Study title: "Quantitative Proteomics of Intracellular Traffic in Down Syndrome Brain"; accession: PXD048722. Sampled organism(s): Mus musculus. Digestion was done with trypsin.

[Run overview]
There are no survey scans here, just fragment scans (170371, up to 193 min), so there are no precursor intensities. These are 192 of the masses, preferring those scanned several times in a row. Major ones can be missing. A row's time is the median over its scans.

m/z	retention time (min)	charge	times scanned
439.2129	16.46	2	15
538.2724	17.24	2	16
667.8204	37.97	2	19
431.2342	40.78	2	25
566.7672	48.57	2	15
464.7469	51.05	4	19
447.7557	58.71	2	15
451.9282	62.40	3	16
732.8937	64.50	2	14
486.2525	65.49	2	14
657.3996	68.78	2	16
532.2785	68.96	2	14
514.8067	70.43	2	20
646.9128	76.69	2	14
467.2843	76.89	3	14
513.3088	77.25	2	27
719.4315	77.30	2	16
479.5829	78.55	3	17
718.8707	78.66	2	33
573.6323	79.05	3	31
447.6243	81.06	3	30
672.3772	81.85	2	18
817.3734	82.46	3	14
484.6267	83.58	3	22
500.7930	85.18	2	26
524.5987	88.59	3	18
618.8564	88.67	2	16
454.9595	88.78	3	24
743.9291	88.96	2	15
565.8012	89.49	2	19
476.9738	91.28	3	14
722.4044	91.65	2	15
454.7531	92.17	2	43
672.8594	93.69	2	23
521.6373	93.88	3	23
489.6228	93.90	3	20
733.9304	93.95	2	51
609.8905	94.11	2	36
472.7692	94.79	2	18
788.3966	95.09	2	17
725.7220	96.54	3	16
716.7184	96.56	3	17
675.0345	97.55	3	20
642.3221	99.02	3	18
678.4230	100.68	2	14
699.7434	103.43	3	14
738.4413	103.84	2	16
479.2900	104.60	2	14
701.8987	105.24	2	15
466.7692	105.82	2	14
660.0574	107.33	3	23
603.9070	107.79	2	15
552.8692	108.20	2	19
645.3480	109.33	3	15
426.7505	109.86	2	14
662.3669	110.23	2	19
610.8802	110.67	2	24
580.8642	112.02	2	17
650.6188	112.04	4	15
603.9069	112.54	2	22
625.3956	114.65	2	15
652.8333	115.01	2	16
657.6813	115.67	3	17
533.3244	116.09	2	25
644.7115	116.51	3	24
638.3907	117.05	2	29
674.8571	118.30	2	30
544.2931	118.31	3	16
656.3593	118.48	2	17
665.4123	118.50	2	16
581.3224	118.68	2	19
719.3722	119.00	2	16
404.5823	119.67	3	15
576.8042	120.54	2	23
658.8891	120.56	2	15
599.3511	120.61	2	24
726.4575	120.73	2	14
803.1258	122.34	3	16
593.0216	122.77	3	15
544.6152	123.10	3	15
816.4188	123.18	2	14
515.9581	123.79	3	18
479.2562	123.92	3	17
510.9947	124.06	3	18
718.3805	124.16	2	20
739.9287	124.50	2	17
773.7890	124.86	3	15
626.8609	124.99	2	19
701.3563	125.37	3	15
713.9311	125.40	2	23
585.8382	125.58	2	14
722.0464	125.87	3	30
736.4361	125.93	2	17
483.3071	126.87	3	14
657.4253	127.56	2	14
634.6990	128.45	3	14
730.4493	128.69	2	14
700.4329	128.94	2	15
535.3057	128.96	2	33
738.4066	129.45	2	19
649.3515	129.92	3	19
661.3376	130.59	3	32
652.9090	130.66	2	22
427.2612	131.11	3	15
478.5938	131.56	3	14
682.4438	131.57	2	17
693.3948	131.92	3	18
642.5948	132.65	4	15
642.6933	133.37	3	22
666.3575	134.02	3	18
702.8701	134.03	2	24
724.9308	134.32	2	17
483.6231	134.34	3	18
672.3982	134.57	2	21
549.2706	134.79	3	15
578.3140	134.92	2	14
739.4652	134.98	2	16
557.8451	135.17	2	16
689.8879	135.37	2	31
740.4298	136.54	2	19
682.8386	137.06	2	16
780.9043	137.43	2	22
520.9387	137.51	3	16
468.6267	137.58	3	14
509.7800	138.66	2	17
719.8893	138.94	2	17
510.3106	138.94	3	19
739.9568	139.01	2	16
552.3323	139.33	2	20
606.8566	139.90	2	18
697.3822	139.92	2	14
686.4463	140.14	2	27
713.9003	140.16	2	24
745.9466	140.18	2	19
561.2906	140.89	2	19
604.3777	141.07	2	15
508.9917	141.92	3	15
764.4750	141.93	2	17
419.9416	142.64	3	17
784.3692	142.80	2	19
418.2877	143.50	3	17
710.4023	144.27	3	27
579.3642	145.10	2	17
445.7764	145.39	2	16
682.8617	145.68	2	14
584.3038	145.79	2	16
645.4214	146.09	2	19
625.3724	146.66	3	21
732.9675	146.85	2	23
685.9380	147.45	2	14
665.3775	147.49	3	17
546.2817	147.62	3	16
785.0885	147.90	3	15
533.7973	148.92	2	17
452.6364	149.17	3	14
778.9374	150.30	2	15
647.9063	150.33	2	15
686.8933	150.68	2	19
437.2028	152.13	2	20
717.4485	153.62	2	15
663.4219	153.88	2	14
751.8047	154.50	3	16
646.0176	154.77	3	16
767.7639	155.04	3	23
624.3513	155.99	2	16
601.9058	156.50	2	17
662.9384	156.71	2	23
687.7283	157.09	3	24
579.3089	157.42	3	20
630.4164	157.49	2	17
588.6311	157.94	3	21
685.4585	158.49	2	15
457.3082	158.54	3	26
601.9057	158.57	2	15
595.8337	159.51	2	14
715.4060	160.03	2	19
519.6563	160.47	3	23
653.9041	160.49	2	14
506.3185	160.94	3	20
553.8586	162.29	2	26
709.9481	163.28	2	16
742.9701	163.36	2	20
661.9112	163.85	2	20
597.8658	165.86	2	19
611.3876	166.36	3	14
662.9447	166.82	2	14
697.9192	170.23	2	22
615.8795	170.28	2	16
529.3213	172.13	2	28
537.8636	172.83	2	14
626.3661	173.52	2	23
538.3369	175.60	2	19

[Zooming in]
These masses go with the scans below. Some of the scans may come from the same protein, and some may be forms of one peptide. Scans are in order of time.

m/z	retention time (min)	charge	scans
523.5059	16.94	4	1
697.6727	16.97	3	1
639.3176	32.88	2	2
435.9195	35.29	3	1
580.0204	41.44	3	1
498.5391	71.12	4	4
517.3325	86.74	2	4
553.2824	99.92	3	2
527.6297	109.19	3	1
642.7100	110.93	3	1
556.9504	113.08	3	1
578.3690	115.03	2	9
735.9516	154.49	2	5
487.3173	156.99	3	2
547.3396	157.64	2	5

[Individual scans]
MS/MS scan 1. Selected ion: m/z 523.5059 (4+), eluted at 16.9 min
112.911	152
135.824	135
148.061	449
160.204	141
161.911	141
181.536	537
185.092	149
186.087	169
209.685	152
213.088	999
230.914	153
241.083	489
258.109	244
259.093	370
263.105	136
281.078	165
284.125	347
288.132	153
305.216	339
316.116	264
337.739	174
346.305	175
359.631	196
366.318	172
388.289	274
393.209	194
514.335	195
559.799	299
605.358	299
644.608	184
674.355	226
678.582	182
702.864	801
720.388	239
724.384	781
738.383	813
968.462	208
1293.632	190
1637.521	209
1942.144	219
Fragment ions:
- 148.06: y1 +E
- 605.36: b3 +K[+304.2071]GD
- 720.39: b4 +D
- 559.80: b7^2 +QNR
- 674.36: b9^2 +QT
- 702.86: b10^2 +G
- 738.38: b11^2 +A
- 258.11: y2-18
- 259.09: y2-17
- 316.12: y3-17
- 284.13: internal APD
- 305.22: intact tag
Top candidate: K[+304.2071]GDDQNRQTGAPDAGQE
Posterior probability: 60%
Close rivals: [+304.2071]-KGDDQNRQTGAPDAGQE, probability 30%
The doubt is over which residue is modified.
From: T-complex protein 1 subunit gamma (Cct3, P80318)

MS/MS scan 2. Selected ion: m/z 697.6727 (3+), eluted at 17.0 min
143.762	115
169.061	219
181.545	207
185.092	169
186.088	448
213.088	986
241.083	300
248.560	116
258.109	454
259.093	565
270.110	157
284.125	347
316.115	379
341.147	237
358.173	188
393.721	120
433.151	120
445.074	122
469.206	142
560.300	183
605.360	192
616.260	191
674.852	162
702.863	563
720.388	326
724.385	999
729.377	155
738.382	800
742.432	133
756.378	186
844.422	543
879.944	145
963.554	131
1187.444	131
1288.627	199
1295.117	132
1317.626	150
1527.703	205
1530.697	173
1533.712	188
Fragment ions:
- 616.26: y6
- 605.36: b3 +K[+304.2071]GD
- 720.39: b4 +D
- 702.86: b10^2
- 738.38: b11^2 +A
- 844.42: b13^2 +PD
- 879.94: b14^2 +A
- 258.11: y2-18
- 259.09: y2-17
- 316.12: y3-17
- 729.38: b11-18^2
- 284.13: internal APD
- 341.15: internal GAPD
- 358.17: internal QTGA
- 469.21: internal PDAGQ
Top candidate: K[+304.2071]GDDQNRQTGAPDAGQE
Posterior probability: 70%
Close rivals: [+304.2071]-KGDDQNRQTGAPDAGQE, probability 20%
The doubt is over which residue is modified.
From: T-complex protein 1 subunit gamma (Cct3, P80318)

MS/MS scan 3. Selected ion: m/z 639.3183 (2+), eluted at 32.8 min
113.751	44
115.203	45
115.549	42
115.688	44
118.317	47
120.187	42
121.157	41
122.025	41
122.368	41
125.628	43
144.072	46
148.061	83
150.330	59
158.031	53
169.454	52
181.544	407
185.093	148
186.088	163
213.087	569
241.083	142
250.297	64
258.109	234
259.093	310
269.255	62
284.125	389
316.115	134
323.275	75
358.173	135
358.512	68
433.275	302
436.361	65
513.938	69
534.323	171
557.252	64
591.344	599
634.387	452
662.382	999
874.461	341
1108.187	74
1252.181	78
Fragment ions:
- 148.06: y1 +E
- 433.28: b1 +[+304.2071]-Q
- 534.32: b2 +T
- 591.34: b3 +G
- 662.38: b4 +A
- 874.46: b6 +PD
- 258.11: y2-18
- 259.09: y2-17
- 316.12: y3-17
- 634.39: a4
- 185.09: internal PD-28
- 186.09: internal GQ
- 213.09: internal PD
- 284.13: internal APD
Top candidate: [+304.2071]-QTGAPDAGQE
Posterior probability: 99%
From: T-complex protein 1 subunit gamma (Cct3, P80318)

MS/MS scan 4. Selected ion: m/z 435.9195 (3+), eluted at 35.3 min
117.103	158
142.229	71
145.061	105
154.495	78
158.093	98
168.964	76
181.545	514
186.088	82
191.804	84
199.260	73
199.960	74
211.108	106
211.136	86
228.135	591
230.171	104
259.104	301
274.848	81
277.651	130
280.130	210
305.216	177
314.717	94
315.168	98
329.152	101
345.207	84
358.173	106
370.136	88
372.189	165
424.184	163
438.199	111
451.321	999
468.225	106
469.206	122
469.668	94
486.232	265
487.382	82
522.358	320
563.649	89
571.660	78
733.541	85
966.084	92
Fragment ions:
- 451.32: y1 +K[+304.2071]
- 522.36: y2 +A
- 228.14: b2 +VQ
- 315.17: b3 +S
- 372.19: b4 +G
- 486.23: b5 +N
- 211.11: b2-17
- 468.23: b5-18
- 469.21: b5-17
- 145.06: internal SG
- 158.09: internal NA-28
- 186.09: internal NA
- 259.10: internal SGN
- 305.22: intact tag
Top candidate: VQSGNINAAK[+304.2071]
Posterior probability: 99%
From: T-complex protein 1 subunit gamma (Cct3, P80318)

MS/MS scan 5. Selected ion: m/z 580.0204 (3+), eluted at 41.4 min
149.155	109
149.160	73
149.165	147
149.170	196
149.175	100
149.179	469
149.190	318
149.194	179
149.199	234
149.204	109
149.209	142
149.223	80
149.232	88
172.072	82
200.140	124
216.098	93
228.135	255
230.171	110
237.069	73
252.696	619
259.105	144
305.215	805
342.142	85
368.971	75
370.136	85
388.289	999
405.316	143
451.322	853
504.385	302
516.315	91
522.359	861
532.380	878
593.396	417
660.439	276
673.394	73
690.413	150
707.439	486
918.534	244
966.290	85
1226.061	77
Against scan 4, the neutral mass is about 432.30 Da heavier. Recurring here: scan 4's y1 and y2. Shifted by that mass: that scan's b2 to 660.44 (b3 here), b5 to 918.53 (b6 here).
Fragment ions:
- 451.32: y1 +K[+304.2071]
- 522.36: y2 +A
- 593.40: y3 +A
- 707.44: y4 +N
- 532.38: b2 +K[+304.2071]V
- 660.44: b3 +Q
- 918.53: b6 +SGN
- 516.32: b7^2 +I
- 690.41: y4-17
- 405.32: a1
- 504.39: a2
- 172.07: internal GN
- 200.14: internal VQ-28
- 216.10: internal QS
- 228.14: internal VQ
- 259.11: internal SGN
- 305.22: intact tag
Top candidate: K[+304.2071]VQSGNINAAK[+304.2071]
Posterior probability: 90%
Close rivals: [+304.2071]-KVQSGNINAAK[+304.2071], probability 10%
The doubt is over which residue is modified.
From: T-complex protein 1 subunit gamma (Cct3, P80318)

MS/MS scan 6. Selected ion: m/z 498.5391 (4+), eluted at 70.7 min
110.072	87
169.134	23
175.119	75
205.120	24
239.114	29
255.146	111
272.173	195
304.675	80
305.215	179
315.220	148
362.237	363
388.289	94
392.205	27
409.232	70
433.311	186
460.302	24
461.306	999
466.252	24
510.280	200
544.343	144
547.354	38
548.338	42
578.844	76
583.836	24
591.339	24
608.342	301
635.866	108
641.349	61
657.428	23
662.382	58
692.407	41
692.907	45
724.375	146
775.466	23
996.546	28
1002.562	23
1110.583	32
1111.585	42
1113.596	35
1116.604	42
Fragment ions:
- 175.12: y1 +R
- 272.17: y2 +P
- 409.23: y3 +H
- 205.12: y3^2
- 510.28: y4 +T
- 724.38: y6 +DV
- 578.84: y7^2 +K[+304.2071]
- 635.87: y8^2 +N
- 692.41: y9^2 +I
- 362.24: b1 +[+304.2071]-G
- 461.31: b2 +V
- 608.34: b3 +M[+15.9949]
- 255.15: y2-17
- 392.21: y3-17
- 591.34: y5-18
- 544.34: b3-64
- 657.43: b4-64
- 433.31: a2
- 239.11: internal TH
- 547.35: internal NK[+304.2071]
- 548.34: internal K[+304.2071]D
- 662.38: internal NK[+304.2071]D
- 775.47: internal INK[+304.2071]D
- 110.07: Imm-H
- 305.22: intact tag
- 692.91: y9^2+i
Top candidate: [+304.2071]-GVM[+15.9949]INK[+304.2071]DVTHPR
Posterior probability: 99%
From: T-complex protein 1 subunit gamma (Cct3, P80318)

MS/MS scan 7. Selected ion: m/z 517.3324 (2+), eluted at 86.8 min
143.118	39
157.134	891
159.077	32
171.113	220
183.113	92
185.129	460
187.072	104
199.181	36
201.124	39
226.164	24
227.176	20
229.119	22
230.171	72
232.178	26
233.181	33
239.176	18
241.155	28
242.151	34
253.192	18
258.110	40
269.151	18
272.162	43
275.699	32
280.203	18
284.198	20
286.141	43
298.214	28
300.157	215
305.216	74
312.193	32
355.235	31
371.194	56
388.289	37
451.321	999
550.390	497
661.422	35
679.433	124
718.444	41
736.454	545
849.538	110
Fragment ions:
- 451.32: y1 +K[+304.2071]
- 300.16: b3 +[+42.0106]-ASV
- 272.16: a3
- 284.20: internal LGI
- 305.22: intact tag
Top candidate: [+42.0106]-ASVLGIK[+304.2071]
Posterior probability: 85%
From: Transmembrane 9 superfamily member (Tm9sf4, Q6IR25)

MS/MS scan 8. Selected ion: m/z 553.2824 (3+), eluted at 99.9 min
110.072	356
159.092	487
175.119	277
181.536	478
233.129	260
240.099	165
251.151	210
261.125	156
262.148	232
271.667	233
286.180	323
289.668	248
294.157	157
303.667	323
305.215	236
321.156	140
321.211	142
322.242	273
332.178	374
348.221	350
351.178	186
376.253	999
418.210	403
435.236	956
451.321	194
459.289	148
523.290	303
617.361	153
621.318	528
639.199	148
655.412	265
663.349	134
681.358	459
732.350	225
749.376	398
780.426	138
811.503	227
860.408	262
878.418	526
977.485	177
Fragment ions:
- 175.12: y1 +R
- 435.24: y3 +PY
- 621.32: y4 +W
- 749.38: y5 +Q
- 878.42: y6 +E
- 977.49: y7 +V
- 376.25: b1 +[+304.2071]-A
- 523.29: b2 +M[+15.9949]
- 681.36: b4 +TG
- 780.43: b5 +V
- 321.16: y2-17
- 418.21: y3-17
- 732.35: y5-17
- 860.41: y6-18
- 459.29: b2-64
- 617.36: b4-64
- 663.35: b4-18
- 233.13: internal PY-28
- 261.13: internal PY
- 159.09: Imm-W
- 305.22: intact tag
Top candidate: [+304.2071]-AM[+15.9949]TGVEQWPYR
Posterior probability: 99%
From: T-complex protein 1 subunit gamma (Cct3, P80318)

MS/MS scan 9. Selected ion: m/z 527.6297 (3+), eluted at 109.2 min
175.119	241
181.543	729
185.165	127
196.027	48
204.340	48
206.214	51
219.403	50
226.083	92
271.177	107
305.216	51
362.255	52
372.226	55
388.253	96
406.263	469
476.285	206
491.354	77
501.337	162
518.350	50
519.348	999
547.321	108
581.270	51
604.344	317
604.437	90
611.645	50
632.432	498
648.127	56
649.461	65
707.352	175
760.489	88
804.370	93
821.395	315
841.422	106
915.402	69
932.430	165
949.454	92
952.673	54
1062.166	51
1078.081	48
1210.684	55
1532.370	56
Fragment ions:
- 175.12: y1 +R
- 476.29: y4 +STI
- 547.32: y5 +A
- 604.34: y6 +G
- 707.35: y7 +C
- 821.40: y8 +N
- 949.45: y9 +Q
- 406.26: b1 +[+304.2071]-T
- 519.35: b2 +L
- 632.43: b3 +I
- 760.49: b4 +Q
- 271.18: y2-17
- 372.23: y3-17
- 804.37: y8-17
- 932.43: y9-17
- 501.34: b2-18
- 491.35: a2
- 604.44: a3
- 305.22: intact tag
Top candidate: [+304.2071]-TLIQNCGASTIR
Posterior probability: 99%
From: T-complex protein 1 subunit gamma (Cct3, P80318)

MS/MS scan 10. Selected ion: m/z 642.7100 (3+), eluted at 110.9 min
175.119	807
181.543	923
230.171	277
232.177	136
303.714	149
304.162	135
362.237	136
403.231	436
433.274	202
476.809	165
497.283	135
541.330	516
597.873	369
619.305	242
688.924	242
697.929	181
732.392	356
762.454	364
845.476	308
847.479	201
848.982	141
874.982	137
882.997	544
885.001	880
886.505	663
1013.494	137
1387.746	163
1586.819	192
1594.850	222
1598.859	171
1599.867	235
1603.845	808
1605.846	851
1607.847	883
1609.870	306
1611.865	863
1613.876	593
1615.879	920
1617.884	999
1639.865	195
Fragment ions:
- 175.12: y1 +R
- 304.16: y2 +E
- 403.23: y3 +V
- 619.31: y5 +SE
- 732.39: y6 +L
- 845.48: y7 +I
- 362.24: b1 +[+304.2071]-G
- 433.27: b2 +A
- 476.81: b4^2 +SK[+304.2071]
- 541.33: b5^2 +E
- 597.87: b6^2 +I
- 697.93: b8^2 +LS
- 762.45: b9^2 +E
- 688.92: b8-18^2
Top candidate: [+304.2071]-GASK[+304.2071]EILSEVER
Posterior probability: 99%
From: T-complex protein 1 subunit gamma (Cct3, P80318)

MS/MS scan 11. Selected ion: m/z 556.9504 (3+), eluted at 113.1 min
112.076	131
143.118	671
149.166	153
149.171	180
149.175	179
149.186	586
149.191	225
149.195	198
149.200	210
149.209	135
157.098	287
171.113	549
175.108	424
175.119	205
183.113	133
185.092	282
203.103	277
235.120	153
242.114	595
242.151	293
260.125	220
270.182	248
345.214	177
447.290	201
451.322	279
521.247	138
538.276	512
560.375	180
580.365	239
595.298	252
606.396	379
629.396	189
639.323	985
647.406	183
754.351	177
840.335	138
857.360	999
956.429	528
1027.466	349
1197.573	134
Fragment ions:
- 175.12: y1 +R
- 538.28: y4 +PHE
- 639.32: y5 +T
- 754.35: y6 +D
- 857.36: y7 +C
- 956.43: y8 +V
- 1027.47: y9 +A
- 1197.57: y11 +GL
- 203.10: b2 +TT
- 260.13: b3 +G
- 521.25: y4-17
- 840.34: y7-17
- 185.09: b2-18
- 242.11: b3-18
- 175.11: a2
- 143.12: internal GL-28
- 157.10: internal VG
- 171.11: internal GL
- 235.12: internal PH
- 242.15: internal GLA
- 270.18: internal GLV
Top candidate: TTGLVGLAVCDTPHER
Posterior probability: 99%
From: NADH dehydrogenase [ubiquinone] 1 alpha subcomplex subunit 5 (Ndufa5, Q9CPP6)

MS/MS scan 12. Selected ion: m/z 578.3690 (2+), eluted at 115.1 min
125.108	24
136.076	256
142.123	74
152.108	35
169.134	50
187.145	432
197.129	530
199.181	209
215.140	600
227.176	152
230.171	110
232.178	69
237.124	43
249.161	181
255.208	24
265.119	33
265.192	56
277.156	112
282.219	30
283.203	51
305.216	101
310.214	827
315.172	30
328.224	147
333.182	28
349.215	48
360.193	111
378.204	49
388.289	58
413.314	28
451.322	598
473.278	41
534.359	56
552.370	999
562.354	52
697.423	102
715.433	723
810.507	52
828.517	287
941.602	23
Fragment ions:
- 451.32: y1 +K[+304.2071]
- 552.37: y2 +T
- 715.43: y3 +Y
- 828.52: y4 +L
- 941.60: y5 +I
- 215.14: b2 +LT
- 328.22: b3 +I
- 534.36: y2-18
- 697.42: y3-18
- 810.51: y4-18
- 197.13: b2-18
- 310.21: b3-18
- 187.15: a2
- 199.18: internal IL-28
- 227.18: internal IL
- 237.12: internal YT-28
- 249.16: internal LY-28
- 265.12: internal YT
- 277.16: internal LY
- 360.19: internal LYT-18
- 378.20: internal LYT
- 136.08: Imm-Y
- 305.22: intact tag
Top candidate: LTILYTK[+304.2071]
Posterior probability: 99%
From: NADH dehydrogenase [ubiquinone] 1 alpha subcomplex subunit 5 (Ndufa5, Q9CPP6)

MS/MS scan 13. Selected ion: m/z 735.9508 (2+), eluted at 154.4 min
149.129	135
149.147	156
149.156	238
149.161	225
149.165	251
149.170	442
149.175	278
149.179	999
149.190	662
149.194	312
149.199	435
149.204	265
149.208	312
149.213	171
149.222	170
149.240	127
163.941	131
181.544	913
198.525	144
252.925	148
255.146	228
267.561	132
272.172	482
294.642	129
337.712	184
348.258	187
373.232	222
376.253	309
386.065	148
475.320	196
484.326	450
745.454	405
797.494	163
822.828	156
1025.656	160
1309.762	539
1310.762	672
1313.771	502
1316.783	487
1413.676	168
Fragment ions:
- 272.17: y2 +PR
- 484.33: y4 +VI
- 797.49: y7 +ALE
- 376.25: b1 +[+304.2071]-A
- 475.32: b2 +V
- 745.45: b5 +AQA
- 255.15: y2-17
- 348.26: a1
Top candidate: [+304.2071]-AVAQALEVIPR
Posterior probability: 99%
From: T-complex protein 1 subunit gamma (Cct3, P80318)

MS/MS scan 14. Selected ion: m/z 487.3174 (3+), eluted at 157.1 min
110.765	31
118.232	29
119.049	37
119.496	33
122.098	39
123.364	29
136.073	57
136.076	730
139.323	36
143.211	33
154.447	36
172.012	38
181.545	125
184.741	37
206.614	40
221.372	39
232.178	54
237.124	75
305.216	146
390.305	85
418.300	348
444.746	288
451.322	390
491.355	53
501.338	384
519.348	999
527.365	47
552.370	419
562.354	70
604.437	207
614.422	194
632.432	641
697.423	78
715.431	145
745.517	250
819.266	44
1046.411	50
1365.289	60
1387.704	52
Compared with scan 12, this peptide measures about 304.21 Da heavier. Recurring here: that scan's y1, y2 and y3. Moved by the same mass: that scan's b2 to 519.35, b3 to 632.43.
Fragment ions:
- 451.32: y1 +K[+304.2071]
- 552.37: y2 +T
- 715.43: y3 +Y
- 418.30: b1 +[+304.2071]-L
- 519.35: b2 +T
- 632.43: b3 +I
- 745.52: b4 +L
- 697.42: y3-18
- 501.34: b2-18
- 614.42: b3-18
- 390.31: a1
- 491.36: a2
- 604.44: a3
- 136.08: Imm-Y
- 305.22: intact tag
Top candidate: [+304.2071]-LTILYTK[+304.2071]
Posterior probability: 98%
From: NADH dehydrogenase [ubiquinone] 1 alpha subcomplex subunit 5 (Ndufa5, Q9CPP6)

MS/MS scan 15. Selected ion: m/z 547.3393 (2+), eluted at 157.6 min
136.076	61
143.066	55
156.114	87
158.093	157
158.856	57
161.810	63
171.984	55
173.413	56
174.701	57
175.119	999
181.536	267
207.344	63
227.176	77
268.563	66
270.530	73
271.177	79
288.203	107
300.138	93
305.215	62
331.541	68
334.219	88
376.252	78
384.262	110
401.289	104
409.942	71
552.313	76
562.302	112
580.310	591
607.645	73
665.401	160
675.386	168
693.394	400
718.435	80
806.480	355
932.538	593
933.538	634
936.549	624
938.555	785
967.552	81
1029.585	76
Fragment ions:
- 175.12: y1 +R
- 288.20: y2 +L
- 401.29: y3 +L
- 718.44: y6 +CTI
- 376.25: b1 +[+304.2071]-A
- 580.31: b3 +CT
- 693.39: b4 +I
- 806.48: b5 +L
- 158.09: y1-17
- 271.18: y2-17
- 384.26: y3-17
- 562.30: b3-18
- 675.39: b4-18
- 552.31: a3
- 665.40: a4
- 227.18: internal IL
- 305.22: intact tag
Top candidate: [+304.2071]-ACTILLR
Posterior probability: 95%
From: T-complex protein 1 subunit gamma (Cct3, P80318)

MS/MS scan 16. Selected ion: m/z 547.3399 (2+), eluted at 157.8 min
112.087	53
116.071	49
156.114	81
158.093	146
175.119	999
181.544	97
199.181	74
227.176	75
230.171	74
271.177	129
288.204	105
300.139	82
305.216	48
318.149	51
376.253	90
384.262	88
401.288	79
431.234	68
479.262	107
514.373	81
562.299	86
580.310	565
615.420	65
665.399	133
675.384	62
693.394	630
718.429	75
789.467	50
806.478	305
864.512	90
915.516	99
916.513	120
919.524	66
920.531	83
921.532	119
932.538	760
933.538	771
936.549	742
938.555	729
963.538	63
The same precursor as scan 15 and at about the same time. The peaks in common include scan 15's b1, b3, b4, b5, y1, y2, y3 and y6.
Fragment ions:
- 175.12: y1 +R
- 288.20: y2 +L
- 401.29: y3 +L
- 514.37: y4 +I
- 615.42: y5 +T
- 718.43: y6 +C
- 376.25: b1 +[+304.2071]-A
- 479.26: b2 +C
- 580.31: b3 +T
- 693.39: b4 +I
- 806.48: b5 +L
- 158.09: y1-17
- 271.18: y2-17
- 384.26: y3-17
- 562.30: b3-18
- 675.38: b4-18
- 665.40: a4
- 199.18: internal IL-28
- 227.18: internal IL
- 300.14: internal CTI-18
- 318.15: internal CTI
- 431.23: internal CTIL
- 112.09: Imm-R-17
- 305.22: intact tag
Top candidate: [+304.2071]-ACTILLR
Posterior probability: 99%
From: T-complex protein 1 subunit gamma (Cct3, P80318)

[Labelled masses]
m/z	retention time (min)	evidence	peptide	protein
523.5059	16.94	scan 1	K[+304.2071]GDDQNRQTGAPDAGQE (site uncertain)	Cct3
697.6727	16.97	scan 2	K[+304.2071]GDDQNRQTGAPDAGQE (site uncertain)	Cct3
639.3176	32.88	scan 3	[+304.2071]-QTGAPDAGQE	Cct3
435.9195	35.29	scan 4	VQSGNINAAK[+304.2071]	Cct3
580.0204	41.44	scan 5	K[+304.2071]VQSGNINAAK[+304.2071] (site uncertain)	Cct3
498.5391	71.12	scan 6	[+304.2071]-GVM[+15.9949]INK[+304.2071]DVTHPR	Cct3
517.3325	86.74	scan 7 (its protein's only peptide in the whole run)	[+42.0106]-ASVLGIK[+304.2071]	Tm9sf4 (rests on one peptide)
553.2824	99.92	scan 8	[+304.2071]-AM[+15.9949]TGVEQWPYR	Cct3
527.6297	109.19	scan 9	[+304.2071]-TLIQNCGASTIR	Cct3
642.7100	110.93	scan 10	[+304.2071]-GASK[+304.2071]EILSEVER	Cct3
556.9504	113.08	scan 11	TTGLVGLAVCDTPHER	Ndufa5
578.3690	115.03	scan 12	LTILYTK[+304.2071]	Ndufa5
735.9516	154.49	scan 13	[+304.2071]-AVAQALEVIPR	Cct3
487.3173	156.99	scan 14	[+304.2071]-LTILYTK[+304.2071]	Ndufa5
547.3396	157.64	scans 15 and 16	[+304.2071]-ACTILLR	Cct3

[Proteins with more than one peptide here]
- Scans 1, 2, 3, 4, 5, 6, 8, 9, 10, 13, 15 and 16: 10 peptides of T-complex protein 1 subunit gamma (Cct3, P80318). These scans cover residues 21-31, 217-228, 371-389, 428-461 and 529-545 of its 545 residues.
- Scans 11, 12 and 14: 2 peptides of NADH dehydrogenase [ubiquinone] 1 alpha subcomplex subunit 5 (Ndufa5, Q9CPP6). These scans cover residues 8-30 of its 116 residues.